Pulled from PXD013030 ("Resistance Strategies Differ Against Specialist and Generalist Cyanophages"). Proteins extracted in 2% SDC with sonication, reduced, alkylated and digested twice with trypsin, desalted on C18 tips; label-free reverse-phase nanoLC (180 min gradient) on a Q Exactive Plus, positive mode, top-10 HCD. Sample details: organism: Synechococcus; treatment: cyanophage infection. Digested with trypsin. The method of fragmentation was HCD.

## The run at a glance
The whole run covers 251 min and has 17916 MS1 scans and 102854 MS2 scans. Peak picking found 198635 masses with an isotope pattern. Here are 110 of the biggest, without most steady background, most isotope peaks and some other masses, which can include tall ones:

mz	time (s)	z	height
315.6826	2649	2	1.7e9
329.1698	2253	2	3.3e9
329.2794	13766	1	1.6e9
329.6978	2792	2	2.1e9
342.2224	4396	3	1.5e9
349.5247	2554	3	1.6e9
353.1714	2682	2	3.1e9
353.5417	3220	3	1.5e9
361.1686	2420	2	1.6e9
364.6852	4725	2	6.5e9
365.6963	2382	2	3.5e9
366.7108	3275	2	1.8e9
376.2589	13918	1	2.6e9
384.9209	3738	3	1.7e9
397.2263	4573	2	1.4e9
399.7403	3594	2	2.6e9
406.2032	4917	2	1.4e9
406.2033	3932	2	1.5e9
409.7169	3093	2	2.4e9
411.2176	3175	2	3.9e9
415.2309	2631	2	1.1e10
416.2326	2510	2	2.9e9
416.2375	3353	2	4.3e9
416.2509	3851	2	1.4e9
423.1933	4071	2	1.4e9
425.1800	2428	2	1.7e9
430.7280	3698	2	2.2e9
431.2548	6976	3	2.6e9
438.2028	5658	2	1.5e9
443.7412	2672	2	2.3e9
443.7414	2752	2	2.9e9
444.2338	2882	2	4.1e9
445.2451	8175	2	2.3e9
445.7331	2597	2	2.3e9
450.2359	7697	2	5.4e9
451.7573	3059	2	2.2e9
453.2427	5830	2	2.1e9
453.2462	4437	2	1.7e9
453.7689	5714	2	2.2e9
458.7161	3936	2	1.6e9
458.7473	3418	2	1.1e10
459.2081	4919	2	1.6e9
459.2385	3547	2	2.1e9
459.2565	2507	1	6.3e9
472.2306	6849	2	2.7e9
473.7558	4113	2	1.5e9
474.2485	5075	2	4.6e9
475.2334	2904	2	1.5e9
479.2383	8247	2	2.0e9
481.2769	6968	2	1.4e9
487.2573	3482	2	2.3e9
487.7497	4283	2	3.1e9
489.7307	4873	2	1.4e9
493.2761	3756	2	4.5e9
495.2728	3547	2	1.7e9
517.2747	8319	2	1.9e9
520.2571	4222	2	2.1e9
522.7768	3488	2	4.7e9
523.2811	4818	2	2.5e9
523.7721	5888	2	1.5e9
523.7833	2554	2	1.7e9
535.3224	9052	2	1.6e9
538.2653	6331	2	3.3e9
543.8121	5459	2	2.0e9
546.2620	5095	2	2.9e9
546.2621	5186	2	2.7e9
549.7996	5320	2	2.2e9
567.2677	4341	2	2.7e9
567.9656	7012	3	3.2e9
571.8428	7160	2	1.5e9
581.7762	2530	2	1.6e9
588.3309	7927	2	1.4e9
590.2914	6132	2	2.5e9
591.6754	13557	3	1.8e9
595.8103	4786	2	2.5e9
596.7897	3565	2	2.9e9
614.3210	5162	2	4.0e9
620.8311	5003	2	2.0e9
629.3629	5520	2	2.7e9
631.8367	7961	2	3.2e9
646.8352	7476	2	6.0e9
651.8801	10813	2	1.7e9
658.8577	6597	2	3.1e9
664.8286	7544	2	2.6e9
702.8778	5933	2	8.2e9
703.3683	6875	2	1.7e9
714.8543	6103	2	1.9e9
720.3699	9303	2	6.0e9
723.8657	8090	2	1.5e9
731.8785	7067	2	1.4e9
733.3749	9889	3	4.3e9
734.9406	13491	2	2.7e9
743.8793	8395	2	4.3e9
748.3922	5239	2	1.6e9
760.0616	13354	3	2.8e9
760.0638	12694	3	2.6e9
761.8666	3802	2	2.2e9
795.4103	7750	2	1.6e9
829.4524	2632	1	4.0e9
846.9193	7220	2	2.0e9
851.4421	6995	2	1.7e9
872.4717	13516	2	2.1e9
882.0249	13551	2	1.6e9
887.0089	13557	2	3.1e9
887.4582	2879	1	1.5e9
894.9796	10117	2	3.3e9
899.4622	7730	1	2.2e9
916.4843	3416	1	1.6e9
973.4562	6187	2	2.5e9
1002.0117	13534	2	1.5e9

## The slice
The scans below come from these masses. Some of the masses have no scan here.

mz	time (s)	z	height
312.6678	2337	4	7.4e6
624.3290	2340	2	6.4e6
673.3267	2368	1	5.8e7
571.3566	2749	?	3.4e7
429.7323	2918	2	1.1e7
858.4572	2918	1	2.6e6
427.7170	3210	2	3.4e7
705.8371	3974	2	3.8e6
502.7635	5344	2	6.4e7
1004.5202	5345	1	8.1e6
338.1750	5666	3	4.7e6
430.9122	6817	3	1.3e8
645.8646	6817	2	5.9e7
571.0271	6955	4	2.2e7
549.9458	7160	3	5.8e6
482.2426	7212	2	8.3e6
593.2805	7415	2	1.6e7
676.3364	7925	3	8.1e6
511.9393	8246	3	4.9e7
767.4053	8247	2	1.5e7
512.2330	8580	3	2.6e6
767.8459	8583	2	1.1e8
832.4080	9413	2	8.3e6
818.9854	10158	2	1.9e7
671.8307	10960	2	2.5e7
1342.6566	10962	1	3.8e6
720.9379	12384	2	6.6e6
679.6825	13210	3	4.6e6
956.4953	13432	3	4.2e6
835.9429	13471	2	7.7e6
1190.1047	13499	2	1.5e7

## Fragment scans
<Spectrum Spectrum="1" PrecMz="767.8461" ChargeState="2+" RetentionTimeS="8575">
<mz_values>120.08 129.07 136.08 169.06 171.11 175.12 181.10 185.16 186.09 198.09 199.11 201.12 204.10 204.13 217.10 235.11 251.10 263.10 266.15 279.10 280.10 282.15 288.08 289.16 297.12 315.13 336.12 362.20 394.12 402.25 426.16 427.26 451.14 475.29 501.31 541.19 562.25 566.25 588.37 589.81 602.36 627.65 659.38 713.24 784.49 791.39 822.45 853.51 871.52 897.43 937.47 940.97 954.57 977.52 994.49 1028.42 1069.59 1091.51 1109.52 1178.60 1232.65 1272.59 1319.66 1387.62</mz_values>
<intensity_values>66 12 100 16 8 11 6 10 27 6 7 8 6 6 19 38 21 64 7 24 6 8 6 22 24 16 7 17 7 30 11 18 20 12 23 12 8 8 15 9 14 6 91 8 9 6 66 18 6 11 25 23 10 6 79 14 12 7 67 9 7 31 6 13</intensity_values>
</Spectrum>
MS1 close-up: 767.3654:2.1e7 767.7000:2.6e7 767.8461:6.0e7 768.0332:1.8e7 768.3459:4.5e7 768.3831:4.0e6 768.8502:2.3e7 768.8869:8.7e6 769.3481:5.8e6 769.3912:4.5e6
Peak assignments: {"imm(F)": 120.08, "imm(Y)": 136.08, "y1": 175.12, "TV internal": 201.12, "a2": 235.11, "DY-CO internal": 251.10, "b2": 263.10, "DY internal": 279.10, "DGD internal": 288.08, "y2": 289.16, "YDG internal": 336.12, "DYD internal": 394.12, "y3": 402.25, "b3": 426.16, "DYDG internal": 451.14, "y4": 501.31, "b4": 541.19, "y5": 602.36, "y6": 659.38, "b6": 713.24, "y7": 822.45, "y8": 937.47, "y9": 994.49, "y10-H2O": 1091.51, "y10": 1109.52, "y11": 1272.59, "y12": 1387.62}
Shortlist:
1. FDYDGDYGTVLNR | secure

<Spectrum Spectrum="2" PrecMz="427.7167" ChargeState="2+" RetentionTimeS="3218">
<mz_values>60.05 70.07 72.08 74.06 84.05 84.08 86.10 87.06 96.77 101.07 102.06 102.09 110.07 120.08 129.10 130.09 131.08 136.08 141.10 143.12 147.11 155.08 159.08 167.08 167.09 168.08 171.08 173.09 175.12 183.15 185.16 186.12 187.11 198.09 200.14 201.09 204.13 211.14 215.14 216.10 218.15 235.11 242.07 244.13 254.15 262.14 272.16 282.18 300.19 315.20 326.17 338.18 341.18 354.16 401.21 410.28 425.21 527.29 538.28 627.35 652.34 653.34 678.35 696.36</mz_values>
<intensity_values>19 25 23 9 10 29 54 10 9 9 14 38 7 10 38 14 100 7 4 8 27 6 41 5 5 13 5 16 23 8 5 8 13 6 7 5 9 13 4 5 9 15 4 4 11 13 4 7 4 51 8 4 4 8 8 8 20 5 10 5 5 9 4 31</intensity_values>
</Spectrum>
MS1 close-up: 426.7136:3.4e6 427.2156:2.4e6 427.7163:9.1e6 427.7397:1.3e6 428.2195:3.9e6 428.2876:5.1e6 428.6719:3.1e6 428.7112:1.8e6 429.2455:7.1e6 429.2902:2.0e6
Peak assignments: {"a1": 60.05, "imm(T)": 74.06, "imm(K-NH3)": 84.08, "imm(L/I)": 86.10, "y1-H2O": 129.10, "y1-NH3": 130.09, "a2": 131.08, "imm(Y)": 136.08, "y1": 147.11, "b2": 159.08, "b3-H2O": 198.09, "b3": 216.10, "y2-H2O": 244.13, "GTL-H2O internal": 254.15, "y2": 262.14, "GTL internal": 272.16, "y3": 425.21, "y6-H2O": 678.35, "y6": 696.36}
Shortlist:
1. SAGTLYDK | secure

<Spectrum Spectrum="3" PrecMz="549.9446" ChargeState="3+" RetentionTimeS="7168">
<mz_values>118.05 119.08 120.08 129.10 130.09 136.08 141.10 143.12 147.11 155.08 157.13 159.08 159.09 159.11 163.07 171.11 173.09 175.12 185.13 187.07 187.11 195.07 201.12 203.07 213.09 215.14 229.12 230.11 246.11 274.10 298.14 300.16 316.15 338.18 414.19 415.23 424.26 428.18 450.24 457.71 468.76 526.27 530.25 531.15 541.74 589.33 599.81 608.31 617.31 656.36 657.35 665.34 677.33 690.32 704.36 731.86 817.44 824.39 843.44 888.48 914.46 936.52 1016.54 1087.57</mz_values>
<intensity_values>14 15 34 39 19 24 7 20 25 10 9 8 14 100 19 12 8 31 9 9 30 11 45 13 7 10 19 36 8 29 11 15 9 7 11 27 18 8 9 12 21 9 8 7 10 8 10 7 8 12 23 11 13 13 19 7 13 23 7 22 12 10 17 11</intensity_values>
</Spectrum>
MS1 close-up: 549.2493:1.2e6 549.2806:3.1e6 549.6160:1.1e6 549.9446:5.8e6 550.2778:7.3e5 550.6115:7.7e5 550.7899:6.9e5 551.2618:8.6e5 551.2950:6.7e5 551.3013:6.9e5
Peak assignments: {"a2": 159.11, "y1": 175.12, "b2": 187.11, "SDA internal": 274.10, "AID internal": 300.16, "DK[Carboxymethyl]EV internal": 530.25, "y4": 589.33, "y5": 704.36, "y6": 817.44, "y7": 888.48, "y8": 1016.54, "y9": 1087.57}
Shortlist:
1. SVSDATAQAIDK[Carboxymethyl]EVR | favoured

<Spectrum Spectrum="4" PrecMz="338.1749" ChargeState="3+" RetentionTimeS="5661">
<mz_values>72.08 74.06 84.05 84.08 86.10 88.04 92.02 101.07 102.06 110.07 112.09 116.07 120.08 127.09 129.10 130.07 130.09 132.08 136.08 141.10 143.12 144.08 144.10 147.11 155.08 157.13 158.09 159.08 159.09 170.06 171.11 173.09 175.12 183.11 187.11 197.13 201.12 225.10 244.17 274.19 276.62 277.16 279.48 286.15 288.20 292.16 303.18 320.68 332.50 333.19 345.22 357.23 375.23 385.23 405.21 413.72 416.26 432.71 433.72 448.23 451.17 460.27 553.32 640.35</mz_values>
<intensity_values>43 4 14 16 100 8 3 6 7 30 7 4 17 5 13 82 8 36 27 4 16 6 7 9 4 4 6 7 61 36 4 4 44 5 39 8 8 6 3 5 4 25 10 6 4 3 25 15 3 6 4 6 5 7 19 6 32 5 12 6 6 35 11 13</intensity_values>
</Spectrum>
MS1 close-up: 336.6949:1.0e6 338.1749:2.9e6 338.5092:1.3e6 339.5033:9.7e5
Peak assignments: {"imm(Q-NH3)": 84.05, "imm(L/I)": 86.10, "imm(Q)": 101.07, "imm(H)": 110.07, "imm(R-NH3)": 112.09, "y1-NH3": 158.09, "imm(W)": 159.09, "y1": 175.12, "SH internal": 225.10, "y4 2+": 277.16, "y2-NH3": 286.15, "y2": 303.18, "y5 2+": 320.68, "prec-NH3 3+": 332.50, "y6-NH3 2+": 405.21, "y6 2+": 413.72, "y3": 416.26, "y4": 553.32, "y5": 640.35}
Shortlist:
1. WWSHLQR | secure

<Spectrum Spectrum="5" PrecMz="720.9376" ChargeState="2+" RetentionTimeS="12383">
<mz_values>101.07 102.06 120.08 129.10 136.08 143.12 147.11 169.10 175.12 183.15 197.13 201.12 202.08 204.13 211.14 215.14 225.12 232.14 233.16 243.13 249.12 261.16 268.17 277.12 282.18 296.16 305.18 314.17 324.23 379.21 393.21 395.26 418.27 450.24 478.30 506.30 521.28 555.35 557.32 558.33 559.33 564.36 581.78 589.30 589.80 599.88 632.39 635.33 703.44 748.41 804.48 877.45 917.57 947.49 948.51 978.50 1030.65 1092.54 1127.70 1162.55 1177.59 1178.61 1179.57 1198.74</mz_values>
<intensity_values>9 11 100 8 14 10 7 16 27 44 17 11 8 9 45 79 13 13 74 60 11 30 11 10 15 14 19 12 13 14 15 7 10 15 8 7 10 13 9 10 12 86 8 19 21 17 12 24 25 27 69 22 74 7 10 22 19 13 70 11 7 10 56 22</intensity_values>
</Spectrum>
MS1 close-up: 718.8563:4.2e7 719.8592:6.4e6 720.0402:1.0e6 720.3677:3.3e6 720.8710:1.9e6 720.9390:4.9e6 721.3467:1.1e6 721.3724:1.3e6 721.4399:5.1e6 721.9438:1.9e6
Peak assignments: {"a1": 102.06, "y1-H2O": 129.10, "y1": 147.11, "AP internal": 169.10, "PL-CO internal": 183.15, "y2": 204.13, "PL internal": 211.14, "a2": 215.14, "b2-H2O": 225.12, "b2": 243.13, "IAP internal": 282.18, "b3-H2O": 296.16, "y3": 305.18, "b3": 314.17, "PLL internal": 324.23, "b4-H2O": 393.21, "IAPL internal": 395.26, "y4": 418.27, "b5-H2O": 506.30, "y11-H2O 2+": 555.35, "y11 2+": 564.36, "y12 2+": 599.88, "y6": 632.39, "y7": 703.44, "y8": 804.48, "y9": 917.57, "y10": 1030.65, "y11": 1127.70, "y12": 1198.74}
Shortlist:
1. EIAPLLTATLLTGK | secure

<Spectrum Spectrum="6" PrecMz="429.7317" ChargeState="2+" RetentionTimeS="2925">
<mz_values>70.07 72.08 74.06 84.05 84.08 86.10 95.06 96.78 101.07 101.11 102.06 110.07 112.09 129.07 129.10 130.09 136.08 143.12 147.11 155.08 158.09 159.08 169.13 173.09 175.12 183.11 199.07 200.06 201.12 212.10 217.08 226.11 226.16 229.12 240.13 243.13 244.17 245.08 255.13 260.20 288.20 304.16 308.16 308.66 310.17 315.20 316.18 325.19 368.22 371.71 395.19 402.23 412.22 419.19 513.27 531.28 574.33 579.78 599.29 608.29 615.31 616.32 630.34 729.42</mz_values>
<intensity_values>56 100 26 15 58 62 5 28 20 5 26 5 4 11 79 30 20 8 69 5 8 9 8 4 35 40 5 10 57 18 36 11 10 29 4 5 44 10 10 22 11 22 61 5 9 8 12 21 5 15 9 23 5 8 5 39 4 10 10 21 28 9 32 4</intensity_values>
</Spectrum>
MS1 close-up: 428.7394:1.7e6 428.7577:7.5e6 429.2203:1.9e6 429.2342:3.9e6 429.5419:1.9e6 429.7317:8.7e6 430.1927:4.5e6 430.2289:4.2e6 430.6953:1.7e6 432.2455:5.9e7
Peak assignments: {"imm(P)": 70.07, "imm(V)": 72.08, "imm(E-H2O)": 84.05, "imm(K-NH3)": 84.08, "imm(K)": 101.11, "a1": 102.06, "y1-H2O": 129.10, "y1-NH3": 130.09, "y1": 147.11, "SA internal": 159.08, "ES-H2O internal": 199.07, "a2": 201.12, "ES internal": 217.08, "y2-H2O": 226.16, "b2": 229.12, "y2": 244.17, "b3-H2O": 310.17, "y3": 315.20, "y4": 402.23, "y5-H2O": 513.27, "y5": 531.28, "y6": 630.34, "y7": 729.42}
Shortlist:
1. EVVESAPK | secure

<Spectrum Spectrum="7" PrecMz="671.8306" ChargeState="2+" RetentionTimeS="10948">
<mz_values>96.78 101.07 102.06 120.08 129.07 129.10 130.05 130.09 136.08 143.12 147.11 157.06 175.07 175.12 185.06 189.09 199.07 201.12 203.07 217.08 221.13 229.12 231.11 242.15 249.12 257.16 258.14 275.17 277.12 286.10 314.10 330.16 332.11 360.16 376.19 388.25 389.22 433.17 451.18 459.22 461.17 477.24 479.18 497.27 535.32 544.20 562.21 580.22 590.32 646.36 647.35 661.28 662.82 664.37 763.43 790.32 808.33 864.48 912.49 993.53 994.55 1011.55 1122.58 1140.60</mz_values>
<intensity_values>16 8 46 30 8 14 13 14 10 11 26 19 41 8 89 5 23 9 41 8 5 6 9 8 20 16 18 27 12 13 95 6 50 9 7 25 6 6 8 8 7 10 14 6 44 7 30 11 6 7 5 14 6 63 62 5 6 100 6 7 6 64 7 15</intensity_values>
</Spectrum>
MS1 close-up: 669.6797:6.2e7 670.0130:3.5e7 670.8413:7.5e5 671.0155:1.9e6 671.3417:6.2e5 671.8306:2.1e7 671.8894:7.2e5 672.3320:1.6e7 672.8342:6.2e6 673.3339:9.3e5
Peak assignments: {"imm(Q)": 101.07, "imm(E)": 102.06, "imm(F)": 120.08, "y1-H2O": 129.10, "y1-NH3": 130.09, "imm(Y)": 136.08, "y1": 147.11, "SE-CO internal": 189.09, "SE-H2O internal": 199.07, "TV internal": 201.12, "SE internal": 217.08, "VE internal": 229.12, "LQ internal": 242.15, "EF-CO internal": 249.12, "y2-H2O": 257.16, "y2-NH3": 258.14, "y2": 275.17, "EF internal": 277.12, "TVE internal": 330.16, "VEF internal": 376.19, "y3": 388.25, "FLQ internal": 389.22, "a4": 451.18, "b4-H2O": 461.17, "TVEF internal": 477.24, "b4": 479.18, "y4": 535.32, "b5-H2O": 562.21, "b5": 580.22, "y5-H2O": 646.36, "y5-NH3": 647.35, "b6-H2O": 661.28, "prec-H2O 2+": 662.82, "y5": 664.37, "y6": 763.43, "b7-H2O": 790.32, "b7": 808.33, "y7": 864.48}
Shortlist:
1. [Acetyl]-GSEYTVEFLQK | probable

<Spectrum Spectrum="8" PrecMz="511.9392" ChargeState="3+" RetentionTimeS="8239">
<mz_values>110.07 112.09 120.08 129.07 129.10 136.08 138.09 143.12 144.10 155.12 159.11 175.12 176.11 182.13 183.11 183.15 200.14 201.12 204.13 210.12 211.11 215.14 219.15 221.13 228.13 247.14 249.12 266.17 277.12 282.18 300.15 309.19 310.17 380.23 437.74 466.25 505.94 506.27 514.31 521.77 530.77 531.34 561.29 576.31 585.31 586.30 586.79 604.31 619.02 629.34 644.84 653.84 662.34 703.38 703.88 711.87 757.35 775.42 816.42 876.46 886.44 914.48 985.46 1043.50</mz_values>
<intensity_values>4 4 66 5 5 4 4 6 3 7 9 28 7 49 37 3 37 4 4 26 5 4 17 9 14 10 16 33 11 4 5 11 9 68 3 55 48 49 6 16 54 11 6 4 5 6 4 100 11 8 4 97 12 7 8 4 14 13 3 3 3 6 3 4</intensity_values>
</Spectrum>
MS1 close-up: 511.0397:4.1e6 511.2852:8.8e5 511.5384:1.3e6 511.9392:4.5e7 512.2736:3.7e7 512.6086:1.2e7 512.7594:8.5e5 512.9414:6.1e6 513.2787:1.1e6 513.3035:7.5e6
Peak assignments: {"imm(R-NH3)": 112.09, "imm(F)": 120.08, "y1": 175.12, "SL-H2O internal": 183.11, "a2": 200.14, "SL internal": 201.12, "b2-H2O": 210.12, "b2-NH3": 211.11, "VF-CO internal": 219.15, "b2": 228.13, "VF internal": 247.14, "FE-CO internal": 249.12, "y4 2+": 266.17, "FE internal": 277.12, "b3-H2O": 309.19, "b3-NH3": 310.17, "y6 2+": 380.23, "y7 2+": 437.74, "y8 2+": 466.25, "prec-H2O 3+": 505.94, "prec-H2O 3+ isotope": 506.27, "y4-NH3": 514.31, "y9-H2O 2+": 521.77, "y9 2+": 530.77, "y4": 531.34, "b5-H2O": 585.31, "y10 2+": 604.31, "y5-NH3": 629.34, "y11-H2O 2+": 644.84, "y11 2+": 653.84, "y12 2+": 703.38, "y12 2+ isotope": 703.88, "b7-H2O": 757.35, "y8-NH3": 914.48, "b9-H2O": 985.46, "y9-NH3": 1043.50}
Shortlist:
1. QVVFEGDLDSLRR | secure

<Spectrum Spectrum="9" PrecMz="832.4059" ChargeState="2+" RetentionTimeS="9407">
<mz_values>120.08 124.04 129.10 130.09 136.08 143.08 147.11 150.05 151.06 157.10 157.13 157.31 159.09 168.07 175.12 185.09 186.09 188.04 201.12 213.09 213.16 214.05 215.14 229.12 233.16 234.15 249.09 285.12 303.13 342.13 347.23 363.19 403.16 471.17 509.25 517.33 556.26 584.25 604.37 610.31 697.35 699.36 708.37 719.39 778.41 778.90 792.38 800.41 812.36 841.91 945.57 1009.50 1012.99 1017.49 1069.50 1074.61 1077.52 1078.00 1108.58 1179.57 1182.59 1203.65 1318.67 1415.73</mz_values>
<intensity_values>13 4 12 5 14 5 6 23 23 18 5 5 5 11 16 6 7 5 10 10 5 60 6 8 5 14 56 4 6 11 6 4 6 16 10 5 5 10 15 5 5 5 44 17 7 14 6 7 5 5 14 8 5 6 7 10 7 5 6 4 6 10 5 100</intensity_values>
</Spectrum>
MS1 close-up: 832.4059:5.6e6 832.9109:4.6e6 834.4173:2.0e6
Peak assignments: none made
Shortlist: unassigned

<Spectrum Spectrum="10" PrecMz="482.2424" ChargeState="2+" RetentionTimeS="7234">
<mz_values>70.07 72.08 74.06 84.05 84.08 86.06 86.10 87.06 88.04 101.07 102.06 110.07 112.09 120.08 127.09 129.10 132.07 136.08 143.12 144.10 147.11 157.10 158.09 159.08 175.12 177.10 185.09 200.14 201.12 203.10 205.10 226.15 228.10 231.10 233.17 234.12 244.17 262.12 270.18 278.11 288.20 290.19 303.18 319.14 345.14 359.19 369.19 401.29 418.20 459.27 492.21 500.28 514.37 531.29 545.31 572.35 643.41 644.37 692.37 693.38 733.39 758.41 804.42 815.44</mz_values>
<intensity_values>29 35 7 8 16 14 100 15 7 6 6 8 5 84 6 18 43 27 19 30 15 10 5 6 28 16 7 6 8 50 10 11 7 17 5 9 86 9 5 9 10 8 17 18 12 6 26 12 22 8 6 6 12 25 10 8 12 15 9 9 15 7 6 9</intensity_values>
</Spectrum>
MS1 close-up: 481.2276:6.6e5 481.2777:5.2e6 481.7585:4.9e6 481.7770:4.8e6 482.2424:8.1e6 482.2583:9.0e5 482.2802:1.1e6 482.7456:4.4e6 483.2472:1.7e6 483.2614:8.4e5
Peak assignments: {"imm(P)": 70.07, "imm(T)": 74.06, "imm(K-NH3)": 84.08, "imm(L/I)": 86.10, "imm(N)": 87.06, "imm(D)": 88.04, "imm(F)": 120.08, "y1-H2O": 129.10, "y1": 147.11, "a2": 203.10, "y2-H2O": 226.15, "b2": 231.10, "y2": 244.17, "b3": 345.14, "y3": 359.19, "b4": 492.21, "y6": 733.39}
Shortlist:
1. [Acetyl]-TSNFLDPK | uncertain
2. [Acetyl]-TSNFIDPK | outside chance
Mass alone cannot separate the I and L versions.

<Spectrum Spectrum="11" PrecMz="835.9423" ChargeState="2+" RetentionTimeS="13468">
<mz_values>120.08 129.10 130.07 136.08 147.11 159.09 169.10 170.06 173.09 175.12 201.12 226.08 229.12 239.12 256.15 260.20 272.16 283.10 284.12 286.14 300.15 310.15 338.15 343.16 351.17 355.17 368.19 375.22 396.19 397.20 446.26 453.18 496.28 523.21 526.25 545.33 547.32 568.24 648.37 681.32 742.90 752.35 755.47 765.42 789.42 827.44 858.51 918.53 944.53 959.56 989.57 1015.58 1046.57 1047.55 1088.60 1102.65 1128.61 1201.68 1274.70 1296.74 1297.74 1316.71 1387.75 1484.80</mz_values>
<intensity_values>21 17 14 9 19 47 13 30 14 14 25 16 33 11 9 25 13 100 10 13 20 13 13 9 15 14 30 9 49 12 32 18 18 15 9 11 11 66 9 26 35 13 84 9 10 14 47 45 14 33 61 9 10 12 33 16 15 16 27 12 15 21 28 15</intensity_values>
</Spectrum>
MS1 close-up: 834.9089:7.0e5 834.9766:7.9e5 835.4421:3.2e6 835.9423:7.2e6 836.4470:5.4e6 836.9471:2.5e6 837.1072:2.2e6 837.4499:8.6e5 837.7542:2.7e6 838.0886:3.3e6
Peak assignments: {"y1-H2O": 129.10, "y1": 147.11, "imm(W)": 159.09, "a2": 256.15, "y2": 260.20, "PAD internal": 284.12, "ADL internal": 300.15, "b3": 355.17, "y4": 547.32, "y5": 648.37, "y13 2+": 742.90, "prec-NH3 2+": 827.44, "y7": 858.51, "y8": 959.56, "y9": 1088.60, "y10": 1201.68, "y11": 1316.71, "y12": 1387.75, "y13": 1484.80}
Shortlist:
1. WPADLETPLTTWLK | secure

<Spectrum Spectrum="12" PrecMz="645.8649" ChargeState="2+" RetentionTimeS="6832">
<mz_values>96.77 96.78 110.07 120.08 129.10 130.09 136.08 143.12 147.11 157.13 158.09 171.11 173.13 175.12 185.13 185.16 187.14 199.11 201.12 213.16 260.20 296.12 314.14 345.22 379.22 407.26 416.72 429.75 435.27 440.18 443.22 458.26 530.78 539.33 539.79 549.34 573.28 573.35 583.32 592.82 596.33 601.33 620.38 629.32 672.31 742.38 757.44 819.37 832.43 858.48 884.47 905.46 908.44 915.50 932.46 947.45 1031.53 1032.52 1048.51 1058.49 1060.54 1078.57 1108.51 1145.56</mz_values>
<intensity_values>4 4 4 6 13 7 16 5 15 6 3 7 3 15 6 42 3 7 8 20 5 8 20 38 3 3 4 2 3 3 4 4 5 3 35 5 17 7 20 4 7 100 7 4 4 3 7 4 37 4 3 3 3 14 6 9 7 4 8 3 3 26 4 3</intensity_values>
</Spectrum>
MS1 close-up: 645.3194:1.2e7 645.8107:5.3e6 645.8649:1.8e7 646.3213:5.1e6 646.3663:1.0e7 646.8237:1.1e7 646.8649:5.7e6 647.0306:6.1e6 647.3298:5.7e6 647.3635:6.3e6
Peak assignments: {"imm(H)": 110.07, "imm(F)": 120.08, "y1-H2O": 129.10, "y1-NH3": 130.09, "imm(Y)": 136.08, "y1": 147.11, "a2": 185.16, "b2": 213.16, "y2": 260.20, "y7 2+": 379.22, "y3": 407.26, "y8 2+": 429.75, "y9 2+": 458.26, "y10-H2O 2+": 530.78, "y10 2+": 539.79, "y5": 549.34, "y11 2+": 596.33, "y6": 620.38, "b7": 742.38, "y7": 757.44, "y8": 858.48, "b9": 884.47, "y9": 915.50, "b10": 1031.53, "y10": 1078.57}
Shortlist:
1. VIYGTHAAAFLK | secure

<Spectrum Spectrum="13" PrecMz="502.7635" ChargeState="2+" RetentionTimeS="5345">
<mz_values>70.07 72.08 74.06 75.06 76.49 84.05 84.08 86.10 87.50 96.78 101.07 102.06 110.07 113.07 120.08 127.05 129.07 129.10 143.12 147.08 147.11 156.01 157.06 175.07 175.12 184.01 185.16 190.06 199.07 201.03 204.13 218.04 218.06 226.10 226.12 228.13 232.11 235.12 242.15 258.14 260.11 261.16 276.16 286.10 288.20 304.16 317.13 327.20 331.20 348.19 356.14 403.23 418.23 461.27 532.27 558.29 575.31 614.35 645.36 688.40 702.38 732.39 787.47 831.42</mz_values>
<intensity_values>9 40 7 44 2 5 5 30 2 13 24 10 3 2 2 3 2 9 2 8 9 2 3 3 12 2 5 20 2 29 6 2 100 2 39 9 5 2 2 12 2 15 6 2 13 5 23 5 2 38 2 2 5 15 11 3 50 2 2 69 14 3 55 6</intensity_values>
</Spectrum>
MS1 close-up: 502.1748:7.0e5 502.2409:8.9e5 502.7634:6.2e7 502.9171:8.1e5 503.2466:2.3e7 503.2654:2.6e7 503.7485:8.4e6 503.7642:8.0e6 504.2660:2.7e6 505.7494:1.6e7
Peak assignments: {"imm(V)": 72.08, "imm(K-NH3)": 84.08, "imm(L/I)": 86.10, "y1-H2O": 129.10, "y1": 147.11, "a2": 190.06, "y2": 204.13, "b2": 218.06, "IN internal": 228.13, "C[Carbamidomethyl]V-CO internal": 232.11, "ISG internal": 258.14, "C[Carbamidomethyl]V internal": 260.11, "y3": 261.16, "b3": 317.13, "VIN internal": 327.20, "y4": 348.19, "y5": 461.27, "y6-NH3": 558.29, "y6": 575.31, "y7": 688.40, "y8": 787.47}
Shortlist:
1. GC[Carbamidomethyl]VINISGGK | secure

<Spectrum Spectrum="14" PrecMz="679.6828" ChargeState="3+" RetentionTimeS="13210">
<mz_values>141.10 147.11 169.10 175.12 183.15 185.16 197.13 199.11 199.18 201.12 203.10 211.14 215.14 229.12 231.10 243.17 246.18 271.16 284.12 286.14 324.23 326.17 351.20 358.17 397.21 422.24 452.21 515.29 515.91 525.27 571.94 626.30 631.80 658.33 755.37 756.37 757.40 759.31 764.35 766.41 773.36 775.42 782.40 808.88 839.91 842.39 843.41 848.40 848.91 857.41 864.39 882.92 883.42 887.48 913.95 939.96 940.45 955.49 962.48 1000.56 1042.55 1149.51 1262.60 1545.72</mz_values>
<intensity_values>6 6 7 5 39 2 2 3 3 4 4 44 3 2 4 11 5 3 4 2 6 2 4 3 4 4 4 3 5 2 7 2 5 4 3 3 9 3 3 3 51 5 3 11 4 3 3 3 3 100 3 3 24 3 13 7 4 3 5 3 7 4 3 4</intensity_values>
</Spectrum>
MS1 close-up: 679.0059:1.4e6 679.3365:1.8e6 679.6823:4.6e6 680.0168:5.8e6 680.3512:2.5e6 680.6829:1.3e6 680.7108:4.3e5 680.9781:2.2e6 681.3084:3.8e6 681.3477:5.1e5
Peak assignments: {"PA-CO internal": 141.10, "y1": 147.11, "PA internal": 169.10, "a2": 183.15, "LS internal": 201.12, "b2": 211.14, "DL internal": 229.12, "PAD internal": 284.12, "DLG internal": 286.14, "b3": 324.23, "y3": 351.20, "PADL internal": 397.21, "y4": 422.24, "PAPAD internal": 452.21, "y17 3+": 571.94, "y12 2+": 631.80, "y7": 755.37, "y15-H2O 2+": 764.35, "y15 2+": 773.36, "y16 2+": 808.88, "y17-H2O 2+": 848.40, "y17-H2O 2+ isotope": 848.91, "y17 2+": 857.41, "y18 2+": 913.95, "y9": 955.49, "y19 2+": 962.48, "y11": 1149.51, "y12": 1262.60, "y15": 1545.72}
Shortlist:
1. IPIPAPADLGDLSGFEAGFK + a sodium ion in place of a proton (+21.982 Da) (site open) | probable

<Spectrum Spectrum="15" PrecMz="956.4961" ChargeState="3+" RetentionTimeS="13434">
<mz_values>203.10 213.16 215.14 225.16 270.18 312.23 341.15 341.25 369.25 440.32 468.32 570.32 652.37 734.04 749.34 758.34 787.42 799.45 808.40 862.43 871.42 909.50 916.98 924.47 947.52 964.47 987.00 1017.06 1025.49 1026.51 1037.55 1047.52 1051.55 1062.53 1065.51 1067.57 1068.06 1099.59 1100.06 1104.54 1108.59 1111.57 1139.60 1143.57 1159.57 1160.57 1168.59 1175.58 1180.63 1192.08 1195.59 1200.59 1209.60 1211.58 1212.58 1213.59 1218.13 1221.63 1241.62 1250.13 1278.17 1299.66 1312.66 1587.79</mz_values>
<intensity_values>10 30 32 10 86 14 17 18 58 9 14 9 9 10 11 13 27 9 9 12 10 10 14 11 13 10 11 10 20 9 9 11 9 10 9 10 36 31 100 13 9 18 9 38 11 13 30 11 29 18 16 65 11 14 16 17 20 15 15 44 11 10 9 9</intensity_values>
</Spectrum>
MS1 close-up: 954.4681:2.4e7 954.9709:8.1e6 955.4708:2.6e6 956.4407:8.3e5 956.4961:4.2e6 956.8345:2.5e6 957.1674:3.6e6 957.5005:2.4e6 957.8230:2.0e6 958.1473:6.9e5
Peak assignments: {"VL internal": 213.16, "TI internal": 215.14, "b3": 270.18, "VLV internal": 312.23, "a4": 341.25, "b4": 369.25, "a5": 440.32, "b5": 468.32, "b7-NH3": 652.37, "y8": 924.47, "y19 2+": 987.00, "y9": 1037.55, "y21-CH4SO 2+": 1068.06, "y21 2+": 1100.06, "y10": 1108.59, "y22-CH4SO 2+": 1111.57, "y22 2+": 1143.57, "y23-CH4SO 2+": 1168.59, "y23-NH3 2+": 1192.08, "y23 2+": 1200.59, "y24-CH4SO 2+": 1218.13, "y24-NH3 2+": 1241.62, "y24 2+": 1250.13, "y25 2+": 1299.66, "y15": 1587.79}
Shortlist:
1. GVLVVNSPEGNTIAAAEHALAMM[Oxidation]LSLSR | uncertain
2. GVLVVNSPEGNTIAAAEHALAM[Oxidation]MLSLSR | uncertain
The doubt is over which residue is modified.

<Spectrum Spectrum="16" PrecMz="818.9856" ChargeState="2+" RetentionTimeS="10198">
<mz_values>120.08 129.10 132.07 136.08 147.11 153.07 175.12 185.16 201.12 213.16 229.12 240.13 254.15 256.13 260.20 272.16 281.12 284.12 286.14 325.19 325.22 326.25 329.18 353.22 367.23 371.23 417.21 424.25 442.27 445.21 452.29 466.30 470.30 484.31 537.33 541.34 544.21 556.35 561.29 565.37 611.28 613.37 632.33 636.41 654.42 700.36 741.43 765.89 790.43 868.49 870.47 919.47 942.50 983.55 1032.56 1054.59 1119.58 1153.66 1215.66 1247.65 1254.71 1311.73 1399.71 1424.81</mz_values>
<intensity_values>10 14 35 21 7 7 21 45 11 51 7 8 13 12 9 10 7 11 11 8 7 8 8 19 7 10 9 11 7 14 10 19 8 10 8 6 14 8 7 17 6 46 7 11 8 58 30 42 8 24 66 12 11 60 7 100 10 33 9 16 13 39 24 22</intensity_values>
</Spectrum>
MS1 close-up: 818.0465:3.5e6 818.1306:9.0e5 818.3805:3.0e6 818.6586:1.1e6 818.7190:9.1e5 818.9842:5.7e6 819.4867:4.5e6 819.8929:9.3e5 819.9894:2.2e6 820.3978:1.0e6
Peak assignments: none made
Shortlist: no peptide assigned

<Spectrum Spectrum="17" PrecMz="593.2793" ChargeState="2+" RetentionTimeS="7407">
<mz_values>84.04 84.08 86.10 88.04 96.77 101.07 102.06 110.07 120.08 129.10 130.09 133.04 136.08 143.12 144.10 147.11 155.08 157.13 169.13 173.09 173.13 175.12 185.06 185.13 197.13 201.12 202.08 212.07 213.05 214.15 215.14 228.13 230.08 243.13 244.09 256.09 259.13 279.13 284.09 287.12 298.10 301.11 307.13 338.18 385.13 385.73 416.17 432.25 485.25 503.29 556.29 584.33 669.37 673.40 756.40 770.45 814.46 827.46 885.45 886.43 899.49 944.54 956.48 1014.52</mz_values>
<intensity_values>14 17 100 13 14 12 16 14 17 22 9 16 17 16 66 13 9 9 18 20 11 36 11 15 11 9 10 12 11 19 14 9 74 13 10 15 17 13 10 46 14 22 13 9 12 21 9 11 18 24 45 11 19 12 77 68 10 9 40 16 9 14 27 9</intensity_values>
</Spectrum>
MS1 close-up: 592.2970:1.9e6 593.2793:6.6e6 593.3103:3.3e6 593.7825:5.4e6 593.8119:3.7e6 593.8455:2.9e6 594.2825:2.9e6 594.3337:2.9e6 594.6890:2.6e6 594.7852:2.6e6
Peak assignments: {"imm(E-H2O)": 84.04, "imm(L/I)": 86.10, "a1": 88.04, "imm(E)": 102.06, "imm(F)": 120.08, "imm(Y)": 136.08, "IA-CO internal": 157.13, "SI-CO internal": 173.13, "y1": 175.12, "IA internal": 185.13, "SI internal": 201.12, "a2": 202.08, "b2-H2O": 212.07, "b2-NH3": 213.05, "b2": 230.08, "b3-NH3": 284.09, "b3": 301.11, "y2": 338.18, "y3": 485.25, "y4": 556.29, "y5": 669.37, "y6": 756.40, "y7": 885.45, "y8": 956.48}
Shortlist:
1. DNAESIAFYR | secure

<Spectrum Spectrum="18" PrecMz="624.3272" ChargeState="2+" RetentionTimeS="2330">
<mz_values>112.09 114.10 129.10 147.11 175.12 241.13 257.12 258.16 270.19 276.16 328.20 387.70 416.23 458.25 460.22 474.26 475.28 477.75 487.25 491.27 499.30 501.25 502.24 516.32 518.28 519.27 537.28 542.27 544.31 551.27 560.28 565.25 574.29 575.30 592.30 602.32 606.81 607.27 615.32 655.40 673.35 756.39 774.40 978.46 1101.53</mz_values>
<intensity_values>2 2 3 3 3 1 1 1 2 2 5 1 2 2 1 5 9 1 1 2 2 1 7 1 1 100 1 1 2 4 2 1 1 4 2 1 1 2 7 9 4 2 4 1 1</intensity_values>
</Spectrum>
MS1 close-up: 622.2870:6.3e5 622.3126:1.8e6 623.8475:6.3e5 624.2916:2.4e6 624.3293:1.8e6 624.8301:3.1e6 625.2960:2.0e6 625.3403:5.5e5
Peak assignments: {"imm(R-NH3)": 112.09, "y1-H2O": 129.10, "y1": 147.11, "b2": 270.19, "y2": 276.16, "b6 2+": 387.70, "y4": 474.26, "b8-H2O 2+": 477.75, "a4": 516.32, "b9-H2O 2+": 542.27, "b4": 544.31, "b9 2+": 551.27, "y5": 575.30, "prec-H2O 2+": 615.32, "b5": 673.35, "b6-H2O": 756.39, "b6": 774.40, "y8": 978.46}
Shortlist:
1. LRHHETPTEK | secure

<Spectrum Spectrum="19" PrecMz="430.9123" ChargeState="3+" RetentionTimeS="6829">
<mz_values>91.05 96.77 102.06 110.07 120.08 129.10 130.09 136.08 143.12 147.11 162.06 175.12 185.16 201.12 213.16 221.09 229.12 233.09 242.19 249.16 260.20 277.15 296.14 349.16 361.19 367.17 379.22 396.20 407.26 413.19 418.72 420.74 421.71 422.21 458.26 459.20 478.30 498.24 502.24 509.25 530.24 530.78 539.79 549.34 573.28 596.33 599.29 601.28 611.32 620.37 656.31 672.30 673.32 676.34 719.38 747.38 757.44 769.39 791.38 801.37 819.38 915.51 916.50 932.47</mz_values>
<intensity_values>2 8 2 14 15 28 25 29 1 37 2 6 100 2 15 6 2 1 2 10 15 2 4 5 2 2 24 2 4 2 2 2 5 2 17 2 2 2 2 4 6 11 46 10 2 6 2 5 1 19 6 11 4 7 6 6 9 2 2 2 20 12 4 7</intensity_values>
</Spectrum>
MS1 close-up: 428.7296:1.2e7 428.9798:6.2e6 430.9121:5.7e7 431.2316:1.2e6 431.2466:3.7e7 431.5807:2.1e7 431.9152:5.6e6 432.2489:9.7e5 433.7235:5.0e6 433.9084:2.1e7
The same neutral mass as scan 12, in a different charge state and at about the same time. Shared peaks include that scan's y5, y6, y7, y7 2+, y9, y9 2+, y10 2+ and y11 2+.
Peak assignments: {"imm(H)": 110.07, "imm(F)": 120.08, "y1-H2O": 129.10, "y1-NH3": 130.09, "imm(Y)": 136.08, "y1": 147.11, "a2": 185.16, "b2": 213.16, "YG internal": 221.09, "y2-H2O": 242.19, "IY-CO internal": 249.16, "y2": 260.20, "IY internal": 277.15, "GTH internal": 296.14, "AAAF internal": 361.19, "GTHA internal": 367.17, "y7 2+": 379.22, "y3": 407.26, "y8-H2O 2+": 420.74, "y9 2+": 458.26, "YGTH internal": 459.20, "y4": 478.30, "y10-H2O 2+": 530.78, "y10 2+": 539.79, "y5": 549.34, "y11 2+": 596.33, "y6": 620.37, "y7": 757.44, "y9": 915.51}
Shortlist:
1. VIYGTHAAAFLK | secure

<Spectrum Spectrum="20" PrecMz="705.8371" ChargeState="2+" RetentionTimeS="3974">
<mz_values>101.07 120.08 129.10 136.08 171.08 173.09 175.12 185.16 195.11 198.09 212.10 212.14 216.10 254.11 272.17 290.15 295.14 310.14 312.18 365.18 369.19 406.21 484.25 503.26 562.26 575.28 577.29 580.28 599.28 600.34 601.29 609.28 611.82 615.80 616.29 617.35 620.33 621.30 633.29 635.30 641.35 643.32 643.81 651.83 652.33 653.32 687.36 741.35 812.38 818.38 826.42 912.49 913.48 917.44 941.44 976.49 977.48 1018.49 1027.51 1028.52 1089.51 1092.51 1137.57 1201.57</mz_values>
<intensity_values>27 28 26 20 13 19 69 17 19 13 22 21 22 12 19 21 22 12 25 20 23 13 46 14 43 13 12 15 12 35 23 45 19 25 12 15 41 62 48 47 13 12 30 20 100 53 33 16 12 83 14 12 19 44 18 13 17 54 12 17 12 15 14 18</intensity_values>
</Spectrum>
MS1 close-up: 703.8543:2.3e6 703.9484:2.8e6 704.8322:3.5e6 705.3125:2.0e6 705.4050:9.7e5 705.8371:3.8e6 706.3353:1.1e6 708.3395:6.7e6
Peak assignments: {"imm(Y)": 136.08, "b2": 173.09, "y1": 175.12, "b3-H2O": 212.10, "y6": 562.26, "b6-H2O": 575.28, "y7": 633.29, "y9": 818.38, "y10": 917.44, "y11": 1018.49}
Shortlist:
1. ATGYTVNAAGGEGSR | secure

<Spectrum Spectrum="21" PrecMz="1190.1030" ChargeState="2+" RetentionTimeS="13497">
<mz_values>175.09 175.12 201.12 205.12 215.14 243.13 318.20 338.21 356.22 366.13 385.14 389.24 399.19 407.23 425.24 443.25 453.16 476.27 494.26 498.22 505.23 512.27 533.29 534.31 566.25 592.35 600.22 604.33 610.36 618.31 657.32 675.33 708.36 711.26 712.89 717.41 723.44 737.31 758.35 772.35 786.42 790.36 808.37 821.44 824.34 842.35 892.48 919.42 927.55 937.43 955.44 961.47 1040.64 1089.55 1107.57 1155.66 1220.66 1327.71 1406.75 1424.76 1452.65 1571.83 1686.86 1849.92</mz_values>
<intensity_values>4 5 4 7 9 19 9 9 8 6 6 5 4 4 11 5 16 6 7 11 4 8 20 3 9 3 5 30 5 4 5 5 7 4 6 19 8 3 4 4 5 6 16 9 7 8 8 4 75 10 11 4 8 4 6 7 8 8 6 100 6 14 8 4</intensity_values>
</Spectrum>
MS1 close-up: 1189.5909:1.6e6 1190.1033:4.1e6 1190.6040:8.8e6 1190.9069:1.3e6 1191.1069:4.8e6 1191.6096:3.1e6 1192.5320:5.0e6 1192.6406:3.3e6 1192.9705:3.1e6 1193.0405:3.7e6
Peak assignments: {"LS internal": 201.12, "a2": 215.14, "b2": 243.13, "b3-H2O": 338.21, "b3": 356.22, "SYD internal": 366.13, "PGDD internal": 385.14, "b4-H2O": 425.24, "b4": 443.25, "SSYD internal": 453.16, "PGDDI internal": 498.22, "b5-H2O": 512.27, "b6-H2O": 675.33, "y14 2+": 712.89, "y15 2+": 786.42, "b7-H2O": 790.36, "b7": 808.37, "y9": 927.55, "b8-H2O": 937.43, "b8": 955.44, "y10": 1040.64, "y11": 1155.66, "y13": 1327.71, "y14-H2O": 1406.75, "y14": 1424.76, "b13": 1452.65, "y15": 1571.83, "y16": 1686.86, "y17": 1849.92}
Shortlist:
1. ELLSSYDFPGDDIPVVQ[Deamidated]VSGLK | uncertain

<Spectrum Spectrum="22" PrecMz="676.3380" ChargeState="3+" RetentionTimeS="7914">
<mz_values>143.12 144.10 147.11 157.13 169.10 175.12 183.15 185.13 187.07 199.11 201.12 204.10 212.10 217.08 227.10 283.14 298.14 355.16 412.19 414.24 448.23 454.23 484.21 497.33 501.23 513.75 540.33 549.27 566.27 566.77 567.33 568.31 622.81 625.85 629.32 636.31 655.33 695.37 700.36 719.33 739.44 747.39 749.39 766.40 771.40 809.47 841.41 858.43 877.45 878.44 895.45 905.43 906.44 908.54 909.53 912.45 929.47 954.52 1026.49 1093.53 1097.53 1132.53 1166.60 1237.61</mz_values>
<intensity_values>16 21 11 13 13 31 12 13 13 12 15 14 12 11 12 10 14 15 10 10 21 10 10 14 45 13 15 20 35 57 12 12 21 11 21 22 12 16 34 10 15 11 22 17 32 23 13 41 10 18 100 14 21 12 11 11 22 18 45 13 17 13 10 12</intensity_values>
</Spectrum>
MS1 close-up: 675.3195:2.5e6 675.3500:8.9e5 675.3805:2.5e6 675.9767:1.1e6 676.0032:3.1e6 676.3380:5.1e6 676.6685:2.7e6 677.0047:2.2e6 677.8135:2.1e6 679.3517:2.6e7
Peak assignments: none made
Shortlist: no reliable match

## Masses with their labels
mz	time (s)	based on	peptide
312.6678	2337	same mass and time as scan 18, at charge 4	LRHHETPTEK
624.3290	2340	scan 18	LRHHETPTEK
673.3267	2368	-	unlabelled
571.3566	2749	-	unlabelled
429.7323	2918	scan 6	EVVESAPK
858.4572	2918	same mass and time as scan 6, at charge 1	EVVESAPK
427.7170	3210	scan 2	SAGTLYDK
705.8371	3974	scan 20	ATGYTVNAAGGEGSR
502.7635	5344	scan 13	GC[Carbamidomethyl]VINISGGK
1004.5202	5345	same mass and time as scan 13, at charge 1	GC[Carbamidomethyl]VINISGGK
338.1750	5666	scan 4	WWSHLQR
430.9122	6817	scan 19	VIYGTHAAAFLK
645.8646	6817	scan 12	VIYGTHAAAFLK
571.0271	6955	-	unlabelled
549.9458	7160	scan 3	SVSDATAQAIDK[Carboxymethyl]EVR (uncertain)
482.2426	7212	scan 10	[Acetyl]-TSNFLDPK (I or L uncertain)
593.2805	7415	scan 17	DNAESIAFYR
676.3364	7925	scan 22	unlabelled
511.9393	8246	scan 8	QVVFEGDLDSLRR
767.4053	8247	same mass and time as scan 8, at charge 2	QVVFEGDLDSLRR
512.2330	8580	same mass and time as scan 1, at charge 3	FDYDGDYGTVLNR
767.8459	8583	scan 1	FDYDGDYGTVLNR
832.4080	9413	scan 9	unlabelled
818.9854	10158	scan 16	unlabelled
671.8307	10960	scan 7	[Acetyl]-GSEYTVEFLQK
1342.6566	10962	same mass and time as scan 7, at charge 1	[Acetyl]-GSEYTVEFLQK
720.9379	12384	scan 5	EIAPLLTATLLTGK
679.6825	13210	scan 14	IPIPAPADLGDLSGFEAGFK with a sodium ion in place of a proton (+21.982 Da); the site is not settled
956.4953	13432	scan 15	GVLVVNSPEGNTIAAAEHALAMM[Oxidation]LSLSR (site uncertain)
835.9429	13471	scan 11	WPADLETPLTTWLK
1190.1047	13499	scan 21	ELLSSYDFPGDDIPVVQ[Deamidated]VSGLK (uncertain)